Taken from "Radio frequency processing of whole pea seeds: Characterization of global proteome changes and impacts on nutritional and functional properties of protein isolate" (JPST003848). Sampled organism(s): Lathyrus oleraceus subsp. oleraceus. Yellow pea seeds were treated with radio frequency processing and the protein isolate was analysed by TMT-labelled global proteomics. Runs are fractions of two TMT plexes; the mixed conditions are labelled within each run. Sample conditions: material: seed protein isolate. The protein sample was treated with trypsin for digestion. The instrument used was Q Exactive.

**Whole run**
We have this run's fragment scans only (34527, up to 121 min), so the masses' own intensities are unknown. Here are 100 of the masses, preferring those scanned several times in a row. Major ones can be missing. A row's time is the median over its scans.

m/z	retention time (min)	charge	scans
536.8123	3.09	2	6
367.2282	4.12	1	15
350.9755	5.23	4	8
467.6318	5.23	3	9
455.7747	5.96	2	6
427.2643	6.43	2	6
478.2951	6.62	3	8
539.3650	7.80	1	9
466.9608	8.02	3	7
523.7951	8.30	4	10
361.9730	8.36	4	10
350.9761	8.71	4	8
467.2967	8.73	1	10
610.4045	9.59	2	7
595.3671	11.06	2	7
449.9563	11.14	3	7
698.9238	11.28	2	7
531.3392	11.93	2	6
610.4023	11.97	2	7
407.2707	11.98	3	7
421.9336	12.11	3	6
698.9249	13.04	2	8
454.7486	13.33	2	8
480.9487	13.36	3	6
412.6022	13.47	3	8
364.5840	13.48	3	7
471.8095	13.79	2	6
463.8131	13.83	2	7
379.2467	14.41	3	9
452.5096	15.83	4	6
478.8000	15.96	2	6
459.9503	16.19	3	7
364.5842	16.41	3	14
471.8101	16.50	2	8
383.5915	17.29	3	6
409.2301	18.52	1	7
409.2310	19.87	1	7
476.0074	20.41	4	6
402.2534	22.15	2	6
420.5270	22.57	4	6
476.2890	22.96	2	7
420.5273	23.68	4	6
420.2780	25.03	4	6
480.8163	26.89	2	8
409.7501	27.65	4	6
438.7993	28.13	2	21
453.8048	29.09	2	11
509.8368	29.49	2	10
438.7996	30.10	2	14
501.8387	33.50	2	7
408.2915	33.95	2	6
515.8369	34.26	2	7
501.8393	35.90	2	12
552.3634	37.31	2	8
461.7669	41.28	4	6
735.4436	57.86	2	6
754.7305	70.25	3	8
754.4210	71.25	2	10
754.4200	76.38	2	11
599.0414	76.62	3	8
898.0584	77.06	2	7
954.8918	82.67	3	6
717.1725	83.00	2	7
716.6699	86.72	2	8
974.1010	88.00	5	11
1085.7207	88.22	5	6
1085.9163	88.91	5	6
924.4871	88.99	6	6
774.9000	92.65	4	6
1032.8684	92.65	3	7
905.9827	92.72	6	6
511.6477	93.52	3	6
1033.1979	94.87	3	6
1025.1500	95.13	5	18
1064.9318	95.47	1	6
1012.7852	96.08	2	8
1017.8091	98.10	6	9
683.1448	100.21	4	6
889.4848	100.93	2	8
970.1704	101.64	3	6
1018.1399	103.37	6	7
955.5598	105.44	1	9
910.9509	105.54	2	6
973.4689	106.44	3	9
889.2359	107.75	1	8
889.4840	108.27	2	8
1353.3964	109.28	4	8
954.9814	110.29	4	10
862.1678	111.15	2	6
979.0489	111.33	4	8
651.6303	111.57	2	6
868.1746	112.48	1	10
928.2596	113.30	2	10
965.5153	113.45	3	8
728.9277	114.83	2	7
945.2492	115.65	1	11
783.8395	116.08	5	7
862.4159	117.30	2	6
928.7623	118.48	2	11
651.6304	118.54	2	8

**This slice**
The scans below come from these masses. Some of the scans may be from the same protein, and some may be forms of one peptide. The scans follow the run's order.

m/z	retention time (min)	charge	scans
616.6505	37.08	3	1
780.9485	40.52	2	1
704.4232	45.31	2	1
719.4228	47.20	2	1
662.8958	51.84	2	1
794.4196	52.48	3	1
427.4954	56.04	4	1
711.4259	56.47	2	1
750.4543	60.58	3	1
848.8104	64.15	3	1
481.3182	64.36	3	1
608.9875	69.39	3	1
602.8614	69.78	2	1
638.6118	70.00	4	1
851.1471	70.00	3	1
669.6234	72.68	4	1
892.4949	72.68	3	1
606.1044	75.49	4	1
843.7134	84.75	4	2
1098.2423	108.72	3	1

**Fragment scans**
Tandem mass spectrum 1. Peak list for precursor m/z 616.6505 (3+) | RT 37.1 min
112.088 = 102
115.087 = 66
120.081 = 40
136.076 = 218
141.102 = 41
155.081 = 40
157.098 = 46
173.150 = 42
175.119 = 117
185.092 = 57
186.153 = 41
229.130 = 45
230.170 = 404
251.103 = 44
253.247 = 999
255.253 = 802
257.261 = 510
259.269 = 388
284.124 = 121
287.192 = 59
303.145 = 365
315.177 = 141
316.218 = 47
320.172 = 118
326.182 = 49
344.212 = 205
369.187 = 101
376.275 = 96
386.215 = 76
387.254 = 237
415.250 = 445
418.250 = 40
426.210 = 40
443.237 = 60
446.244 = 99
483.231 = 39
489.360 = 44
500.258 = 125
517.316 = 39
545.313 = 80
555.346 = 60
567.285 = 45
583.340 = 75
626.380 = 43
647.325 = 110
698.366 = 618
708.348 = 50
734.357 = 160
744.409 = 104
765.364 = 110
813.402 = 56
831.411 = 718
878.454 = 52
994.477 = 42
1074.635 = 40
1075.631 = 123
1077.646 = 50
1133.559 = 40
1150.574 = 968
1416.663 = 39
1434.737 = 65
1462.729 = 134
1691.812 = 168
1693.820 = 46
Putative IDs:
  (tmt)-GGAPADYRPSFGGPGGR (0.99)
Source protein: 40S ribosomal protein S10-A (KIW84_025367, A0A9D4YMM7)
Matched peaks:
112.088: imm(R-NH3)
120.081: imm(F)
136.076: imm(Y)
155.081: internal GP
157.098: internal PS-CO
175.119: y1+
185.092: internal PS
230.170: tag ion
284.124: internal PAD
287.192: b1+
316.218: a2+
320.172: internal YR
344.212: b2+
369.187: y4-NH3+
386.215: y4+
387.254: a3+
415.250: b3+
426.210: y5-NH3+
443.237: y5+
483.231: y6-NH3+
500.258: y6+
555.346: a5+
583.340: b5+
647.325: y7+
698.366: b6+
708.348: y14-H2O++
734.357: y8+
813.402: y9-H2O+
831.411: y9+
1133.559: y11-NH3+
1150.574: y11+
1416.663: y14-NH3+
1434.737: a13+
1462.729: b13+

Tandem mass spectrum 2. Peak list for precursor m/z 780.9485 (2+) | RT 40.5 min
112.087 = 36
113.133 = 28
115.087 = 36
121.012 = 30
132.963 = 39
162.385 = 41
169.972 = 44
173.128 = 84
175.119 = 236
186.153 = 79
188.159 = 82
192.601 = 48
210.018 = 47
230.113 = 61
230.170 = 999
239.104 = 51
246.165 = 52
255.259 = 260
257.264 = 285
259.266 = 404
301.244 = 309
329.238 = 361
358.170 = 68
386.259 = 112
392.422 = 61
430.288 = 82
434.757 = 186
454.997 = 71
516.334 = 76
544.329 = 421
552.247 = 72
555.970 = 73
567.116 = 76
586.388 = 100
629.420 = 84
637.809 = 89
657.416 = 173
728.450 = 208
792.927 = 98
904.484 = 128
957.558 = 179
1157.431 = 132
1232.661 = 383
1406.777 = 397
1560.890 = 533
Putative IDs:
  (tmt)-VTNIATGAQTTVR (0.99)
Source protein: Barwin domain-containing protein (KIW84_063935, A0A9D4WAU0)
Matched peaks:
112.087: imm(R-NH3)
175.119: y1+
230.113: internal ATG
230.170: tag ion
301.244: a1+
329.238: b1+
358.170: internal TGAQ
430.288: b2+
516.334: a3+
544.329: b3+
629.420: a4+
657.416: b4+
728.450: b5+
904.484: y9+
957.558: b8+
1232.661: y12+
1560.890: parent+

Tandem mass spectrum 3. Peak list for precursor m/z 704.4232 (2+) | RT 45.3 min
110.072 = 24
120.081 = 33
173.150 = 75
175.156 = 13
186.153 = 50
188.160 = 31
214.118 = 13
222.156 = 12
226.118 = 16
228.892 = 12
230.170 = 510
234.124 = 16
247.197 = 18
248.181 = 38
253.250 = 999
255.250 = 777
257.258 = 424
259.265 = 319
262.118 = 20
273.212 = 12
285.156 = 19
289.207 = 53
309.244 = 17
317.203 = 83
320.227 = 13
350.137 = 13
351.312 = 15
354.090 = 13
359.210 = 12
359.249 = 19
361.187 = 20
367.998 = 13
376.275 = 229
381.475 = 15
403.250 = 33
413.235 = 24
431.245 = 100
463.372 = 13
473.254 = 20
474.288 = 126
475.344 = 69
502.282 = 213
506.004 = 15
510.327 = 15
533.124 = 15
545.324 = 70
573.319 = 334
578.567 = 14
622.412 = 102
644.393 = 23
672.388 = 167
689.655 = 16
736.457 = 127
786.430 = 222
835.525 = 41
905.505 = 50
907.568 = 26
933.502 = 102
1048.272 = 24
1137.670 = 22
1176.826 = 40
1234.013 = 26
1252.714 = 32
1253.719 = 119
Putative IDs:
  (tmt)-SNAAVNFVK(tmt) (0.99)
Source protein: Outer plastidial membrane protein porin (POR1, P42054)
Matched peaks:
120.081: imm(F)
230.170: tag ion
285.156: internal AVN
289.207: a1+
317.203: b1+
359.249: y1-NH3+
361.187: internal VNF
376.275: y1+
403.250: a2+
413.235: b2-H2O+
431.245: b2+
474.288: a3+
475.344: y2+
502.282: b3+
545.324: a4+
573.319: b4+
622.412: y3+
644.393: a5+
672.388: b5+
736.457: y4+
786.430: b6+
835.525: y5+
905.505: a7+
933.502: b7+

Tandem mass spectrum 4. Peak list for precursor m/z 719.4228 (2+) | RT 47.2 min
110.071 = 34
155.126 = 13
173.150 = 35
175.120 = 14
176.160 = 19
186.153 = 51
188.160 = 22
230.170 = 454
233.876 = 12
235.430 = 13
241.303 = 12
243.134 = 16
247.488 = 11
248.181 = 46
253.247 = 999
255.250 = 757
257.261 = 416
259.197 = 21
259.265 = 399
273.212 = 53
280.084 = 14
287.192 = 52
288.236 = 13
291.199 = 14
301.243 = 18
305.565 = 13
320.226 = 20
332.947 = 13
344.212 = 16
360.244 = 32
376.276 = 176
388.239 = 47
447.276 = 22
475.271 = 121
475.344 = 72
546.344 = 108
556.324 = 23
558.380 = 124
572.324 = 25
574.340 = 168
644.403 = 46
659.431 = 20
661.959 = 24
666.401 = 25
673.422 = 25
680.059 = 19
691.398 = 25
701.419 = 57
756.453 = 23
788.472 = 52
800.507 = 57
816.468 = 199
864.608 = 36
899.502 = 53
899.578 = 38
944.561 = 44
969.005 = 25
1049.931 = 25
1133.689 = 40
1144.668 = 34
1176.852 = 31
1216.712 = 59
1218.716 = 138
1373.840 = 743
Putative IDs:
  (tmt)-GTSVLEM(ox)VK(tmt) (0.90)
Source protein: UDP-glucose 4-epimerase (KIW84_025439, A0A9D5BDK5)
Matched peaks:
230.170: tag ion
259.197: a1+
287.192: b1+
360.244: a2+
376.276: y1+
388.239: b2+
447.276: a3+
475.271: b3+
475.344: y2+
546.344: a4+
556.324: b4-H2O+
558.380: y3-CH4SO+
574.340: b4+
788.472: a6+
800.507: y5-CH4SO+
816.468: b6+
899.502: b7-CH4SO+
899.578: y6-CH4SO+

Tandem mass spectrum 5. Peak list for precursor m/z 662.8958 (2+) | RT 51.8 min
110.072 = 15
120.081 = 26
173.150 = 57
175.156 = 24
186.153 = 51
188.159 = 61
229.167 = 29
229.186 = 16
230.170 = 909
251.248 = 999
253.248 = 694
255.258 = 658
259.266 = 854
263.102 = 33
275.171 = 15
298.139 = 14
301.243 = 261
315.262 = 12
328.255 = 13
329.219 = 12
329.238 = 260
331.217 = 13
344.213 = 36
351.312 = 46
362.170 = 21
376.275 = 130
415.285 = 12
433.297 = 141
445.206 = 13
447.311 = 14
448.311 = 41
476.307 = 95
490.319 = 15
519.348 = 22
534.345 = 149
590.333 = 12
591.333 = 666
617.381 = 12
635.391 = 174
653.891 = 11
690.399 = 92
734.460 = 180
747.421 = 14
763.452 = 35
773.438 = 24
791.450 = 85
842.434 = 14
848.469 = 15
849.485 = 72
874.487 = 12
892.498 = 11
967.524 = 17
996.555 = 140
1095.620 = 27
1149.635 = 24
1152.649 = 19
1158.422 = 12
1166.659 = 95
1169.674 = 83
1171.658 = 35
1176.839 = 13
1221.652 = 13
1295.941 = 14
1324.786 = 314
Putative IDs:
  (tmt)-VFDVTTGK(tmt) (0.99)
Source protein: Bifunctional protein GlmU (KIW84_051138, A0A9D4WLX3)
Matched peaks:
120.081: imm(F)
230.170: tag ion
301.243: a1+
329.238: b1+
362.170: internal FDV
376.275: y1+
415.285: y2-H2O+
433.297: y2+
448.311: a2+
476.307: b2+
534.345: y3+
591.333: b3+
617.381: y4-H2O+
635.391: y4+
653.891: parent-H2O++
690.399: b4+
734.460: y5+
763.452: a5+
773.438: b5-H2O+
791.450: b5+
849.485: y6+
874.487: b6-H2O+
892.498: b6+
996.555: y7+
1324.786: parent+

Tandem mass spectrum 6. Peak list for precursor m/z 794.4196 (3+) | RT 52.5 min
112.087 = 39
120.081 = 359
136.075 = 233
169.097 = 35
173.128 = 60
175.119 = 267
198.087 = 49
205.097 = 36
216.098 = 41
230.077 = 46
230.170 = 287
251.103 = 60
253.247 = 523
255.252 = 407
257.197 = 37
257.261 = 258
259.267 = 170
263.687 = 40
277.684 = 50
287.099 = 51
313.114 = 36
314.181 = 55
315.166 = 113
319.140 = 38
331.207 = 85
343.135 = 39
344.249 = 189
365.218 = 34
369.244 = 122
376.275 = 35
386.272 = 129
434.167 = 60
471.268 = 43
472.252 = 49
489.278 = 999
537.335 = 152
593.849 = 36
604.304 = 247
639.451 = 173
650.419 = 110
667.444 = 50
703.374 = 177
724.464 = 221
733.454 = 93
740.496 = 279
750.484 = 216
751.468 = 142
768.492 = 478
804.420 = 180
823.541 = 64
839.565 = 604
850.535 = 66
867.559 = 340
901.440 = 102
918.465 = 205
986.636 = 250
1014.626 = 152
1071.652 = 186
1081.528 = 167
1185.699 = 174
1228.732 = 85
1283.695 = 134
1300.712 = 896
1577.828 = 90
Putative IDs:
  (tmt)-RPALTVFGNDYNTVDGTGVR (0.99)
Source protein: UDP-glucose 4-epimerase (KIW84_025439, A0A9D5BDK5)
Matched peaks:
112.087: imm(R-NH3)
120.081: imm(F)
136.075: imm(Y)
169.097: internal PA
175.119: y1+
198.087: internal NT-H2O
205.097: internal FG
216.098: internal NT
230.077: internal ND
230.170: tag ion
277.684: b3++
287.099: internal GND
314.181: y3-NH3+
315.166: internal NTV
319.140: internal FGN
331.207: y3+
386.272: b1+
434.167: internal FGND
471.268: y5-H2O+
472.252: y5-NH3+
489.278: y5+
537.335: b3-NH3+
604.304: y6+
639.451: a4+
650.419: b4-NH3+
667.444: b4+
703.374: y7+
740.496: a5+
750.484: b5-H2O+
751.468: b5-NH3+
768.492: b5+
804.420: y8+
839.565: a6+
850.535: b6-NH3+
867.559: b6+
901.440: y9-NH3+
918.465: y9+
986.636: a7+
1014.626: b7+
1071.652: b8+
1081.528: y10+
1185.699: b9+
1283.695: b10-NH3+
1300.712: b10+
1577.828: b12+

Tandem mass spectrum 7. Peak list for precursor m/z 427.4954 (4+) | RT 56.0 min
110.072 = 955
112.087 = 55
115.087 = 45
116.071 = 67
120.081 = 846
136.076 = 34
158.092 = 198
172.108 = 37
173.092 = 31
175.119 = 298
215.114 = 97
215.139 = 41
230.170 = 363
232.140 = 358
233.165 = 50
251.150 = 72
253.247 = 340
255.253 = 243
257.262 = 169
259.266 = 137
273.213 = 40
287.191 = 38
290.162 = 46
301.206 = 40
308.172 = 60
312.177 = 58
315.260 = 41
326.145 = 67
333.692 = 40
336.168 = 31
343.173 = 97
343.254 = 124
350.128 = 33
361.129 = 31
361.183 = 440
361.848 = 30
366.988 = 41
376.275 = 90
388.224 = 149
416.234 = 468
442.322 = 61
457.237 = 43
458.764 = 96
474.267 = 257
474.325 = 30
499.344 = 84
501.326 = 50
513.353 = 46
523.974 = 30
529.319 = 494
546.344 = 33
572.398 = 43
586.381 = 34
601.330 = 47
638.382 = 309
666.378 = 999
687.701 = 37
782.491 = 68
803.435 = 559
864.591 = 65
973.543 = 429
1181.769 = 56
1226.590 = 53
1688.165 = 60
Putative IDs:
  (tmt)-ADLHHLGLFLEGR (0.99)
Source protein: Argonaute 1 (KIW84_013449, A0A9D5BKD1)
Matched peaks:
110.072: imm(H)
112.087: imm(R-NH3)
120.081: imm(F)
158.092: y1-NH3+
175.119: y1+
215.114: y2-NH3+
230.170: tag ion
232.140: y2+
251.150: internal LH
273.213: a1+
301.206: b1+
308.172: internal HLG
333.692: b4++
343.173: y3-H2O+
361.183: y3+
416.234: b2+
457.237: y4-NH3+
458.764: b6++
474.267: y4+
501.326: a3+
529.319: b3+
638.382: a4+
666.378: b4+
803.435: b5+
973.543: b7+

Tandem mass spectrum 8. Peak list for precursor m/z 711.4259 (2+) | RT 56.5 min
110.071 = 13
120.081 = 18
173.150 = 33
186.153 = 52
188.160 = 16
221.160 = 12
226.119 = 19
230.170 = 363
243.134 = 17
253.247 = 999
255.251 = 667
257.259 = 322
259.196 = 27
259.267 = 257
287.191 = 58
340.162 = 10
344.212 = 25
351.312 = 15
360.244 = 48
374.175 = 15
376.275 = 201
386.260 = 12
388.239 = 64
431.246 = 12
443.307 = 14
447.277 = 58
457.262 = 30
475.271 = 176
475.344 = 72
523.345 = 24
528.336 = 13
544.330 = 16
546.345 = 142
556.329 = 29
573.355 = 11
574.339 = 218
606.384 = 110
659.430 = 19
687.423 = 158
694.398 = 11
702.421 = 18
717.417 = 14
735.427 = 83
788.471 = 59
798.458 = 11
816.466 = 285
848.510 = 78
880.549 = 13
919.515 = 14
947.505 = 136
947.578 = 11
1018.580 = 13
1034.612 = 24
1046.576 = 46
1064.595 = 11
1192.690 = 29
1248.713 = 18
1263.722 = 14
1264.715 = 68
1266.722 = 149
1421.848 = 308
Relative to scan 4, this peptide measures about 15.99 Da lighter. The peaks in common include scan 4's b1+, b2+, b3+, b4+, b6+, y1+ and y2+.
Putative IDs:
  (tmt)-GTSVLEMVK(tmt) (0.99)
Source protein: UDP-glucose 4-epimerase (KIW84_025439, A0A9D5BDK5)
Matched peaks:
230.170: tag ion
259.196: a1+
287.191: b1+
360.244: a2+
374.175: internal LEM
376.275: y1+
388.239: b2+
447.277: a3+
457.262: b3-H2O+
475.271: b3+
475.344: y2+
546.345: a4+
556.329: b4-H2O+
574.339: b4+
606.384: y3+
659.430: a5+
687.423: b5+
702.421: parent-H2O++
717.417: y4-H2O+
735.427: y4+
788.471: a6+
798.458: b6-H2O+
816.466: b6+
848.510: y5+
919.515: a7+
947.505: b7+
947.578: y6+
1018.580: a8+
1034.612: y7+
1046.576: b8+
1421.848: parent+

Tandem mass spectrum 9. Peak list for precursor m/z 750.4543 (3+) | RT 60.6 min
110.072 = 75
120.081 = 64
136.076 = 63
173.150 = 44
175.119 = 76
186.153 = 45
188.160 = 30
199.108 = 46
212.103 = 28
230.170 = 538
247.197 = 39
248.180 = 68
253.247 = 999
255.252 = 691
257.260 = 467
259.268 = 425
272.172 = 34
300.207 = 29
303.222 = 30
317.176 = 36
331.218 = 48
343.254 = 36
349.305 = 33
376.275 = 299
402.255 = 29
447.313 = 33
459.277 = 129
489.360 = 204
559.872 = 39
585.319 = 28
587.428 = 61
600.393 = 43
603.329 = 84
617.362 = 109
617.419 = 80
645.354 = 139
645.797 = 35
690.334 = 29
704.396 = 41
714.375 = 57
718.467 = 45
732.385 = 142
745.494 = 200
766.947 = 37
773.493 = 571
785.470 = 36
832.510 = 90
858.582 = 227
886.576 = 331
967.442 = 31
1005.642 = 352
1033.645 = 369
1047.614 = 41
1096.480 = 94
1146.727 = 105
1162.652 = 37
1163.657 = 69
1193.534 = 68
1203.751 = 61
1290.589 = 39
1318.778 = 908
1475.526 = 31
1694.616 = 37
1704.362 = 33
Putative IDs:
  (tmt)-K(tmt)GELFLGDVNTQLK(tmt) (0.99)
Source protein: Outer plastidial membrane protein porin (POR1, P42054)
Matched peaks:
120.081: imm(F)
230.170: tag ion
376.275: y1+
489.360: y2+
587.428: b1+
600.393: y3-NH3+
617.419: y3+
718.467: y4+
745.494: a3+
773.493: b3+
832.510: y5+
858.582: a4+
886.576: b4+
1033.645: b5+
1146.727: b6+
1203.751: b7+
1318.778: b8+
Probable second peptide in the scan: (tmt)-TAGWSLNPPENYNQWSR, 3+, precursor 750.37. Ions: y1+ 175.119, b2+ 402.255, b3+ 459.277, b4+ 645.354, y5+ 690.334, b5+ 732.385, y7+ 967.442, y8+ 1096.480, y9+ 1193.534, y10+ 1290.589

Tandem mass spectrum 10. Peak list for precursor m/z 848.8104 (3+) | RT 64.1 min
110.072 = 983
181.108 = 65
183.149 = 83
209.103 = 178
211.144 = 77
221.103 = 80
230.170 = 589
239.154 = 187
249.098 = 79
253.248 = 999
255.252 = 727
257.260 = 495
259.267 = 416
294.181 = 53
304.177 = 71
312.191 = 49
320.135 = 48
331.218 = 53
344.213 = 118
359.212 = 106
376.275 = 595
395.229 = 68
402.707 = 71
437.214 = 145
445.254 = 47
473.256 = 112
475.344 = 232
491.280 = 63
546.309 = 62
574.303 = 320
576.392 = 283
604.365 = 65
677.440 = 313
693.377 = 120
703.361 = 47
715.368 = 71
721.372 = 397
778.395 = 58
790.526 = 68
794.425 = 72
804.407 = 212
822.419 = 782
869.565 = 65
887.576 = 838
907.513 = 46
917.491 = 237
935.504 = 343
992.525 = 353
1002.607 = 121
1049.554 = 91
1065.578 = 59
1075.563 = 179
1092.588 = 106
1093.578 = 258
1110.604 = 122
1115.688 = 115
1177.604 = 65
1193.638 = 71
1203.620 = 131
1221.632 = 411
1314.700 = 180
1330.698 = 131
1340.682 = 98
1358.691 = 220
Putative IDs:
  (tmt)-ENTFTLGTQHALDPLTTVK(tmt) (0.99)
Source protein: Outer plastidial membrane protein porin (POR1, P42054)
Matched peaks:
110.072: imm(H)
181.108: internal HA-CO
183.149: internal PL-CO
209.103: internal HA
211.144: internal PL
230.170: tag ion
294.181: internal PLT-H2O
312.191: internal PLT
331.218: a1+
359.212: b1+
376.275: y1+
437.214: internal HALD
473.256: b2+
475.344: y2+
546.309: a3+
574.303: b3+
576.392: y3+
677.440: y4+
693.377: a4+
703.361: b4-H2O+
715.368: b11++
721.372: b4+
790.526: y5+
794.425: a5+
804.407: b5-H2O+
822.419: b5+
869.565: y6-H2O+
887.576: y6+
907.513: a6+
917.491: b6-H2O+
935.504: b6+
992.525: b7+
1002.607: y7+
1065.578: a8+
1075.563: b8-H2O+
1093.578: b8+
1115.688: y8+
1193.638: a9+
1203.620: b9-H2O+
1221.632: b9+
1330.698: a10+
1340.682: b10-H2O+
1358.691: b10+

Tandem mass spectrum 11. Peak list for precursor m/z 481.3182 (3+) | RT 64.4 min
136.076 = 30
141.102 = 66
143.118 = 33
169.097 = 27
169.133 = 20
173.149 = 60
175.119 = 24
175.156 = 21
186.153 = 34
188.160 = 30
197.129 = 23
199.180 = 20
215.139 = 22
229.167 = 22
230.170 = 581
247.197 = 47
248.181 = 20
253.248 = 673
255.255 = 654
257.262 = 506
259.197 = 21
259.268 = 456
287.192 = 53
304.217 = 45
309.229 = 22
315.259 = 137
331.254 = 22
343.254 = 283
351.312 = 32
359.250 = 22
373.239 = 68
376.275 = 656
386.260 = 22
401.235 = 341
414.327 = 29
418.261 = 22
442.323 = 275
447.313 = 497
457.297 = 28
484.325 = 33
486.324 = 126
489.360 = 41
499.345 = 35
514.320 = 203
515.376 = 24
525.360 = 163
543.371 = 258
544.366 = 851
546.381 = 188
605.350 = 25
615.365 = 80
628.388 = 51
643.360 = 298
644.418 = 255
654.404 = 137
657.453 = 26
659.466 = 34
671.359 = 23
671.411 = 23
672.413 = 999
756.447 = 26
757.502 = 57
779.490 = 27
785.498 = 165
Putative IDs:
  (tmt)-IVTEILPAK(tmt) (0.99)
Source protein: peptide-methionine (S)-S-oxide reductase (KIW84_020300, A0A9D4Y6R3)
Matched peaks:
141.102: internal PA-CO
169.097: internal PA
230.170: tag ion
315.259: a1+
343.254: b1+
359.250: y1-NH3+
376.275: y1+
414.327: a2+
442.323: b2+
447.313: y2+
515.376: a3+
525.360: b3-H2O+
543.371: b3+
544.366: y3+
644.418: a4+
654.404: b4-H2O+
657.453: y4+
672.413: b4+
757.502: a5+
785.498: b5+

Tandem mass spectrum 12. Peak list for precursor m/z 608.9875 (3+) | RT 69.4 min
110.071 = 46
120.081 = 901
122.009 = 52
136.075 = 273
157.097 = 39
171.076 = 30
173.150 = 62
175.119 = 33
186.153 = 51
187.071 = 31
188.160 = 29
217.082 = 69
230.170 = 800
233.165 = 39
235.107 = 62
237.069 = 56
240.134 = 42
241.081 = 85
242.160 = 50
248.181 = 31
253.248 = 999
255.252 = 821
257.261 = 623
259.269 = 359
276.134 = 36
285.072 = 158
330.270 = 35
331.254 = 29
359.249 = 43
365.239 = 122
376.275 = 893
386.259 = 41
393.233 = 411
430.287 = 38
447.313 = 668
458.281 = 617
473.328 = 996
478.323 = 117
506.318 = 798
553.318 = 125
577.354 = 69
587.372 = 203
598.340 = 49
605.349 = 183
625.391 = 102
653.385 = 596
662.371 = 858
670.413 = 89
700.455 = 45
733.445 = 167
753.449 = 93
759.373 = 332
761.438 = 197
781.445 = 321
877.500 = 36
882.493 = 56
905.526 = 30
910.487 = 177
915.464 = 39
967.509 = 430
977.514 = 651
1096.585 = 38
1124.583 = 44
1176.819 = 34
Putative IDs:
  [+229.1629]-YLFQEGVC[+45.9877]YAK[+229.1629] (0.90)
Source protein: 40S ribosomal protein S10-A (KIW84_025367, A0A9D4YMM7)
Matched peaks:
120.081: imm(F)
136.075: imm(Y)
157.097: internal GV
187.071: internal EG
230.170: tag ion
235.107: internal YA
276.134: internal FQ
359.249: y1-NH3+
365.239: a1+
376.275: y1+
393.233: b1+
430.287: y2-NH3+
447.313: y2+
478.323: a2+
506.318: b2+
625.391: a3+
653.385: b3+
753.449: a4+
759.373: y4+
781.445: b4+
882.493: a5+
910.487: b5+
915.464: y6+
967.509: b6+

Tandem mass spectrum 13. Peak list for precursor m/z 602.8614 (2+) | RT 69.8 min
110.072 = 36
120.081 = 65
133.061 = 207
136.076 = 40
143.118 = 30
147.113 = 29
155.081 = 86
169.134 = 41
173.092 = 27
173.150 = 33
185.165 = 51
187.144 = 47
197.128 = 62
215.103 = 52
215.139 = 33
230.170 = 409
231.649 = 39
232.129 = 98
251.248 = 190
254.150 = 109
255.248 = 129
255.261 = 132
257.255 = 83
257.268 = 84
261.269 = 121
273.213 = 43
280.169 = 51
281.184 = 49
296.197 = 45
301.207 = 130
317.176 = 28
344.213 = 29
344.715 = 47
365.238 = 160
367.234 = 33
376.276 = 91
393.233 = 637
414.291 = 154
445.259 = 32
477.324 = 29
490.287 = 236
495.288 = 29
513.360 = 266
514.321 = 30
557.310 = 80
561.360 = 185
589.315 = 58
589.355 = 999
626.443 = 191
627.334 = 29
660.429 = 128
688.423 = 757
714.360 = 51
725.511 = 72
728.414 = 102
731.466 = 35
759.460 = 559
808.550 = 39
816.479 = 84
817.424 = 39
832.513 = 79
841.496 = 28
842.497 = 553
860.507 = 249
Putative IDs:
  (tmt)-YPVVATLVN (0.99)
Source protein: Bifunctional protein GlmU (KIW84_051138, A0A9D4WLX3)
Matched peaks:
133.061: y1+
136.076: imm(Y)
155.081: internal AT-H2O
169.134: internal PV-CO
173.092: internal AT
187.144: internal TL-CO
197.128: internal PV
215.103: y2-NH3+
215.139: internal TL
230.170: tag ion
232.129: y2+
296.197: internal PVV
365.238: a1+
367.234: internal PVVA
393.233: b1+
490.287: b2+
561.360: a3+
589.355: b3+
660.429: a4+
688.423: b4+
731.466: a5+
759.460: b5+
832.513: a6+
842.497: b6-H2O+
860.507: b6+

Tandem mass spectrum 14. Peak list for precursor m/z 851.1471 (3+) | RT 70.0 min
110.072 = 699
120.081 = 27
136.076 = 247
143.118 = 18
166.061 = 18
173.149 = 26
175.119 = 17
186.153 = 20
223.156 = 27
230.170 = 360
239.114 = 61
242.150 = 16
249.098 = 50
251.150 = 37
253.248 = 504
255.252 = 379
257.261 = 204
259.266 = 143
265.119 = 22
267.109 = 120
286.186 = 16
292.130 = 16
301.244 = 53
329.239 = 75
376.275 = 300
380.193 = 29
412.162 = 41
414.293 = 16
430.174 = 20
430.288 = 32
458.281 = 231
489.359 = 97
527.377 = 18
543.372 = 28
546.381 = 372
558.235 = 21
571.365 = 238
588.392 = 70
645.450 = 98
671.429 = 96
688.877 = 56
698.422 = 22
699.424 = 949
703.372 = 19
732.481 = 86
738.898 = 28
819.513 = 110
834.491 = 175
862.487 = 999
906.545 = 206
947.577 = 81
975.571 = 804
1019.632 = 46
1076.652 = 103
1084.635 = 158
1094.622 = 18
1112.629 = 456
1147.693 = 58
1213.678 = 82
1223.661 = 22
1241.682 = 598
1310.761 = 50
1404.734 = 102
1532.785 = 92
Putative IDs:
  (tmt)-VELQYLHEYAGISSSVGLK(tmt) (0.99)
Source protein: Outer plastidial membrane protein porin (POR1, P42054)
Matched peaks:
110.072: imm(H)
136.076: imm(Y)
223.156: internal LH-CO
230.170: tag ion
239.114: internal HE-CO
242.150: internal LQ
249.098: internal HE-H2O
251.150: internal LH
267.109: internal HE
292.130: internal QY
301.244: a1+
329.239: b1+
376.275: y1+
380.193: internal LHE
412.162: internal HEY-H2O
430.174: internal HEY
430.288: a2+
458.281: b2+
489.359: y2+
543.372: a3+
546.381: y3+
571.365: b3+
645.450: y4+
671.429: a4+
699.424: b4+
732.481: y5+
819.513: y6+
834.491: a5+
862.487: b5+
906.545: y7+
947.577: a6+
975.571: b6+
1019.632: y8+
1076.652: y9+
1084.635: a7+
1094.622: b7-H2O+
1112.629: b7+
1147.693: y10+
1213.678: a8+
1223.661: b8-H2O+
1241.682: b8+
1310.761: y11+
1404.734: b9+
1532.785: b11+

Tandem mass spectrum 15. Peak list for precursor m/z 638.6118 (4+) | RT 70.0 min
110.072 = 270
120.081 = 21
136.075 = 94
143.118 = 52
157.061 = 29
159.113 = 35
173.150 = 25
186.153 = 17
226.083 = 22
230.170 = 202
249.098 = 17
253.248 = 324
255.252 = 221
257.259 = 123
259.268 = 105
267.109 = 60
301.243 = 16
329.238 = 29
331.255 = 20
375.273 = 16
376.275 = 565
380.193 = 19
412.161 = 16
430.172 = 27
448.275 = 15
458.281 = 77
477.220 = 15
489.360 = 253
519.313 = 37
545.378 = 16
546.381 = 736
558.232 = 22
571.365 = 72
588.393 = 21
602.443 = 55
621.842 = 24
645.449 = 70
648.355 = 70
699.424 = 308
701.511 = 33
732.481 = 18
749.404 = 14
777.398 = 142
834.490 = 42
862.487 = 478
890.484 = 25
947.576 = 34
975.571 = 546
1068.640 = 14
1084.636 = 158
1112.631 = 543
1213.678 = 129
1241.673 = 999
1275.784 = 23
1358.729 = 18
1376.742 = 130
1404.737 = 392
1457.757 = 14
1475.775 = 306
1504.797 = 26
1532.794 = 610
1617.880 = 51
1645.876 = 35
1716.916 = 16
Same neutral mass as scan 14, in a different charge state and at about the same time. The peaks in common include scan 14's b8+, b9+, b11+, y1+, y2+, y3+, y4+ and y5+.
Putative IDs:
  (tmt)-VELQYLHEYAGISSSVGLK(tmt) (0.99)
Source protein: Outer plastidial membrane protein porin (POR1, P42054)
Matched peaks:
110.072: imm(H)
136.075: imm(Y)
230.170: tag ion
249.098: internal HE-H2O
267.109: internal HE
301.243: a1+
329.238: b1+
376.275: y1+
380.193: internal LHE
412.161: internal HEY-H2O
430.172: internal HEY
458.281: b2+
489.360: y2+
546.381: y3+
571.365: b3+
645.449: y4+
699.424: b4+
732.481: y5+
834.490: a5+
862.487: b5+
947.576: a6+
975.571: b6+
1084.636: a7+
1112.631: b7+
1213.678: a8+
1241.673: b8+
1376.742: a9+
1404.737: b9+
1457.757: b10-H2O+
1475.775: b10+
1504.797: a11+
1532.794: b11+
1617.880: a12+
1645.876: b12+
Probable second peptide in the scan: (tmt)-FAAEEISSM(ox)VLIK(tmt), 3+, precursor 638.03. Ions: b2+ 448.275, b3+ 519.313, y3+ 602.443, b4+ 648.355, y4+ 701.511, b5+ 777.398, b6+ 890.484

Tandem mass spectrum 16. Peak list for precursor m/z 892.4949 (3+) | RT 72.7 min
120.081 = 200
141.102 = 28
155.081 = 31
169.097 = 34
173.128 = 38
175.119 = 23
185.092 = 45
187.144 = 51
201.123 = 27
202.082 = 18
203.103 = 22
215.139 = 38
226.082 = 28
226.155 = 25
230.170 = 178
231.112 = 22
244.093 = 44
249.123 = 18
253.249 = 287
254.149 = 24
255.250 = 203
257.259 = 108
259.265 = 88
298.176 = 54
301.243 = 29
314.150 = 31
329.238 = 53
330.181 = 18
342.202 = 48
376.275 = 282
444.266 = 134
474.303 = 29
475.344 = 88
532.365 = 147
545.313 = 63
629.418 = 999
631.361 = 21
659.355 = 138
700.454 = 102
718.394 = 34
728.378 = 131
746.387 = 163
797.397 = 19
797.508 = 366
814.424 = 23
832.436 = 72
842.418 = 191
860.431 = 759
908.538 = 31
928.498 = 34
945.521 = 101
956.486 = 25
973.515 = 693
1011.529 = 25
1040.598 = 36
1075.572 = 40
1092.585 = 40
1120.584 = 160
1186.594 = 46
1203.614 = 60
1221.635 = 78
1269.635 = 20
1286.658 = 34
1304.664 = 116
Putative IDs:
  (tmt)-VDTNSNLFTTITVNEPAPGVK(tmt) (0.99)
Source protein: Outer plastidial membrane protein porin (POR1, P42054)
Matched peaks:
120.081: imm(F)
141.102: internal PA-CO
155.081: internal PG
169.097: internal PA
173.128: internal TV-CO
185.092: internal TT-H2O
187.144: internal TI-CO
201.123: internal TV
202.082: internal NS
203.103: internal TT
215.139: internal TI
226.082: internal NE-H2O
230.170: tag ion
231.112: internal FT-H2O
244.093: internal NE
249.123: internal FT
254.149: internal PGV
301.243: a1+
329.238: b1+
376.275: y1+
444.266: b2+
475.344: y2+
532.365: y3+
545.313: b3+
629.418: y4+
631.361: a4+
659.355: b4+
700.454: y5+
718.394: a5+
728.378: b5-H2O+
746.387: b5+
797.508: y6+
832.436: a6+
842.418: b6-H2O+
860.431: b6+
945.521: a7+
956.486: b7-NH3+
973.515: b7+
1040.598: y8+
1092.585: a8+
1120.584: b8+
1203.614: b9-H2O+
1221.635: b9+
1304.664: b10-H2O+

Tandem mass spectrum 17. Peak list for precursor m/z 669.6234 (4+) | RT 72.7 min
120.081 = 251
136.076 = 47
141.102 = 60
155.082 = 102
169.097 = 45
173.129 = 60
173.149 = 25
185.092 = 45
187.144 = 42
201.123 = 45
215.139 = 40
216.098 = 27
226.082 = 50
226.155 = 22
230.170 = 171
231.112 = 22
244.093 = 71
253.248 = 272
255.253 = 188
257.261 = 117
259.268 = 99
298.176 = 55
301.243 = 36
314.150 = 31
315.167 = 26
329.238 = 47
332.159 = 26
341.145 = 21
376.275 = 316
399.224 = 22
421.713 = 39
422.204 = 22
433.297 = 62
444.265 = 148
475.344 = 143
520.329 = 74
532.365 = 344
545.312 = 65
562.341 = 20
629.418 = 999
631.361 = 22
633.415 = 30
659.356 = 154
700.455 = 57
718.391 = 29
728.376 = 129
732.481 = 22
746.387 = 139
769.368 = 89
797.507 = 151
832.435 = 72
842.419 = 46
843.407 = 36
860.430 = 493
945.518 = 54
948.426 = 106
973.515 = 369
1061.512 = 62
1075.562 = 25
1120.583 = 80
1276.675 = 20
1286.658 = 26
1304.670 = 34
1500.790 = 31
The same neutral mass as scan 16, at another charge and at about the same time. Recurring here: that scan's b7+, b8+, y1+, y2+, y3+, y4+, y5+ and y6+.
Putative IDs:
  (tmt)-VDTNSNLFTTITVNEPAPGVK(tmt) (0.99)
Source protein: Outer plastidial membrane protein porin (POR1, P42054)
Matched peaks:
120.081: imm(F)
141.102: internal PA-CO
155.082: internal PG
169.097: internal PA
173.129: internal TV-CO
187.144: internal TI-CO
201.123: internal TV
215.139: internal TI
216.098: internal TN
226.082: internal NE-H2O
230.170: tag ion
244.093: internal NE
301.243: a1+
315.167: internal SNL
329.238: b1+
341.145: internal NEP
376.275: y1+
444.265: b2+
475.344: y2+
532.365: y3+
545.312: b3+
629.418: y4+
631.361: a4+
659.356: b4+
700.455: y5+
718.391: a5+
728.376: b5-H2O+
746.387: b5+
797.507: y6+
832.435: a6+
842.419: b6-H2O+
843.407: b6-NH3+
860.430: b6+
945.518: a7+
973.515: b7+
1120.583: b8+
1304.670: b10-H2O+

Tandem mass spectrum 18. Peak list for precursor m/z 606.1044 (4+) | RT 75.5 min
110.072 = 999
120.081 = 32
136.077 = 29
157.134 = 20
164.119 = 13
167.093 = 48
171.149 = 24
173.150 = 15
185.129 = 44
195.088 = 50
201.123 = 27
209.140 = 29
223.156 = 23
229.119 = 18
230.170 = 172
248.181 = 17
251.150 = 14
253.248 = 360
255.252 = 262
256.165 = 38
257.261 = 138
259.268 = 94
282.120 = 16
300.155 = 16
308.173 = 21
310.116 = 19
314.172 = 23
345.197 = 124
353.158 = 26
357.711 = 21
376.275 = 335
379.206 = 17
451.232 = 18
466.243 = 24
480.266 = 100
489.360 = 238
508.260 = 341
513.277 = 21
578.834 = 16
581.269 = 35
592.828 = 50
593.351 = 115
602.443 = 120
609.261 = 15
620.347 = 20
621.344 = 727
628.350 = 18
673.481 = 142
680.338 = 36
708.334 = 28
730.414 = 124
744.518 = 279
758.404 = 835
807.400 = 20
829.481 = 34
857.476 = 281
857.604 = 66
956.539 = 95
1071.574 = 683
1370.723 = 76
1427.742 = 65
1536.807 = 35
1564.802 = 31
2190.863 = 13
Putative IDs:
  (tmt)-DYIHVVDLADGHIAALLK(tmt) (0.99)
Source protein: UDP-glucose 4-epimerase (KIW84_025439, A0A9D5BDK5)
Matched peaks:
110.072: imm(H)
136.077: imm(Y)
157.134: internal LA-CO
167.093: internal GH-CO
185.129: internal LA
195.088: internal GH
201.123: internal DL-CO
223.156: internal IH-CO
229.119: internal DL
230.170: tag ion
251.150: internal IH
256.165: internal IAA
300.155: internal DLA
308.173: internal GHI
310.116: internal DGH
314.172: internal VVD
345.197: b1+
376.275: y1+
379.206: internal GHIA
451.232: internal HVVD
480.266: a2+
489.360: y2+
508.260: b2+
592.828: b8++
593.351: a3+
602.443: y3+
621.344: b3+
628.350: b9++
673.481: y4+
730.414: a4+
744.518: y5+
758.404: b4+
829.481: a5+
857.476: b5+
857.604: y6+
956.539: b6+
1071.574: b7+
1370.723: b10+
1427.742: b11+
1536.807: a12+
1564.802: b12+

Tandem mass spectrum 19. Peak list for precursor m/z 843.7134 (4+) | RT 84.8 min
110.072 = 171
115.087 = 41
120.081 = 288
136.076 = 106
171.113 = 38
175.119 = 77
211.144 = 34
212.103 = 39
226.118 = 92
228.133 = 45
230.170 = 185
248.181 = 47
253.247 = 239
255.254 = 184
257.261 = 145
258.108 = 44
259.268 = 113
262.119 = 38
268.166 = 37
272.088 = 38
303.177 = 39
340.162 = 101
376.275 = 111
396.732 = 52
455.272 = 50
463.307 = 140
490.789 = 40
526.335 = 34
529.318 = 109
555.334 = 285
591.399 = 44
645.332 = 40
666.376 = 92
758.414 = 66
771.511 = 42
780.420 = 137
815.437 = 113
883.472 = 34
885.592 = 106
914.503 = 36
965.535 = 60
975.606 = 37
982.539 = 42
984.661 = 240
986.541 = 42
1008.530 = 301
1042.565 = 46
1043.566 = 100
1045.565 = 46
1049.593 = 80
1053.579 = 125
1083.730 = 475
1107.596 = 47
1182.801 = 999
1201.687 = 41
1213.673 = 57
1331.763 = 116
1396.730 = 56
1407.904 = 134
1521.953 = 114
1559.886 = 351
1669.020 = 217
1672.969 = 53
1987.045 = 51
Putative IDs:
  (tmt)-LHSGSVVASAEELPLGIVTSAFDGTQISK(tmt) (0.60)
  (tmt)-M(ox)ASSIRPSLSSFNK(tmt)LPSFSSRNLSQR (0.10)
  other (0.30)
Different peptides fit this precursor.
Source protein: Peptide-N4-(N-acetyl-beta-glucosaminyl)asparagine amidase (KIW84_030347, A0A9D4XN38), if the peptide is right
Matched peaks, assuming the first:
110.072: imm(H)
120.081: imm(F)
230.170: tag ion
376.275: y1+
396.732: b6-H2O++
455.272: b7++
463.307: y2+
490.789: b8++
1049.593: b9-H2O+
1107.596: y8-NH3+
1396.730: b12+

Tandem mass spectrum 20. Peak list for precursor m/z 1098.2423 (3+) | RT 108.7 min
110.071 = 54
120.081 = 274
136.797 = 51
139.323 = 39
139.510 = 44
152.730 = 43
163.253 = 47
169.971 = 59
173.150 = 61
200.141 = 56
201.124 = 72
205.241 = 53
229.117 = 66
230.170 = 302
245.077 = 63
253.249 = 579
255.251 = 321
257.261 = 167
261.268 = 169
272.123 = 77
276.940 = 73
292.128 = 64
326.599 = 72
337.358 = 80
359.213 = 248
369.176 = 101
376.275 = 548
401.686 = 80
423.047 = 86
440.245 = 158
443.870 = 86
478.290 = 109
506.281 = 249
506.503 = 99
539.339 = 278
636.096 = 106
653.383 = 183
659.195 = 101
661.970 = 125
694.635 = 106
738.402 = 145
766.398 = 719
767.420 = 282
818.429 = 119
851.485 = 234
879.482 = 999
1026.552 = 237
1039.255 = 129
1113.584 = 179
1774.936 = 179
Putative IDs:
  (tmt)-EFPYLFSSVGDLTVGDVEDLLNNYK(tmt) (0.90)
Source protein: Vacuolar protein sorting-associated protein 9A (KIW84_053940, A0A9D5ADW4)
Matched peaks:
120.081: imm(F)
201.124: internal TV
229.117: internal DL
230.170: tag ion
245.077: internal ED
272.123: internal VGD
359.213: b1+
376.275: y1+
478.290: a2+
506.281: b2+
539.339: y2+
653.383: y3+
738.402: a4+
766.398: b4+
767.420: y4+
851.485: a5+
879.482: b5+
1026.552: b6+
1113.584: b7+

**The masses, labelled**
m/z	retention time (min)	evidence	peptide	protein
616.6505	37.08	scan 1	(tmt)-GGAPADYRPSFGGPGGR	40S ribosomal protein S10-A (A0A9D4YMM7)
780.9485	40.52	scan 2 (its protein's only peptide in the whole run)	(tmt)-VTNIATGAQTTVR	Barwin domain-containing protein (A0A9D4WAU0) (rests on one peptide)
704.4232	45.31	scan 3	(tmt)-SNAAVNFVK(tmt)	POR1
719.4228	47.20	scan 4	(tmt)-GTSVLEM(ox)VK(tmt)	UDP-glucose 4-epimerase (A0A9D5BDK5)
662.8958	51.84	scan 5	(tmt)-VFDVTTGK(tmt)	Bifunctional protein GlmU (A0A9D4WLX3)
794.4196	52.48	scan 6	(tmt)-RPALTVFGNDYNTVDGTGVR	UDP-glucose 4-epimerase (A0A9D5BDK5)
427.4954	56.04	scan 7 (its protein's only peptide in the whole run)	(tmt)-ADLHHLGLFLEGR	Argonaute 1 (A0A9D5BKD1) (rests on one peptide)
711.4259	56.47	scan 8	(tmt)-GTSVLEMVK(tmt)	UDP-glucose 4-epimerase (A0A9D5BDK5)
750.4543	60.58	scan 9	(tmt)-K(tmt)GELFLGDVNTQLK(tmt)	POR1
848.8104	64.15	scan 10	(tmt)-ENTFTLGTQHALDPLTTVK(tmt)	POR1
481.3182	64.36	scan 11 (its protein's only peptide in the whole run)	(tmt)-IVTEILPAK(tmt)	peptide-methionine (S)-S-oxide reductase (A0A9D4Y6R3) (rests on one peptide)
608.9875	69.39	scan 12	[+229.1629]-YLFQEGVC[+45.9877]YAK[+229.1629]	40S ribosomal protein S10-A (A0A9D4YMM7)
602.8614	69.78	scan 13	(tmt)-YPVVATLVN	Bifunctional protein GlmU (A0A9D4WLX3)
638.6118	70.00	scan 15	(tmt)-VELQYLHEYAGISSSVGLK(tmt)	POR1
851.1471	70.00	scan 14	(tmt)-VELQYLHEYAGISSSVGLK(tmt)	POR1
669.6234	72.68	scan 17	(tmt)-VDTNSNLFTTITVNEPAPGVK(tmt)	POR1
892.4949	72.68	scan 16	(tmt)-VDTNSNLFTTITVNEPAPGVK(tmt)	POR1
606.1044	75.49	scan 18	(tmt)-DYIHVVDLADGHIAALLK(tmt)	UDP-glucose 4-epimerase (A0A9D5BDK5)
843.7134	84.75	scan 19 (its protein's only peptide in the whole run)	(tmt)-LHSGSVVASAEELPLGIVTSAFDGTQISK(tmt) (uncertain)	Peptide-N4-(N-acetyl-beta-glucosaminyl)asparagine amidase (A0A9D4XN38), if the peptide is right (rests on one peptide)
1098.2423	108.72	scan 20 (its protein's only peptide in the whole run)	(tmt)-EFPYLFSSVGDLTVGDVEDLLNNYK(tmt)	Vacuolar protein sorting-associated protein 9A (A0A9D5ADW4) (rests on one peptide)

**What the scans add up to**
- Scans 1 and 12: 2 peptides of 40S ribosomal protein S10-A (KIW84_025367, A0A9D4YMM7). These scans cover residues 40-50 and 173-189 of its 208 residues.
- Scans 3, 9, 10, 14, 15, 16 and 17: 5 peptides of Outer plastidial membrane protein porin (POR1, P42054). These scans cover residues 48-61, 71-91, 106-124, 158-166 and 210-228 of its 276 residues.
- Scans 4, 6, 8 and 18: 3 peptides of UDP-glucose 4-epimerase (KIW84_025439, A0A9D5BDK5). These scans cover residues 257-294 and 312-320 of its 389 residues.
- Scans 5 and 13: 2 peptides of Bifunctional protein GlmU (KIW84_051138, A0A9D4WLX3). These scans cover residues 28-35 and 92-100 of its 100 residues.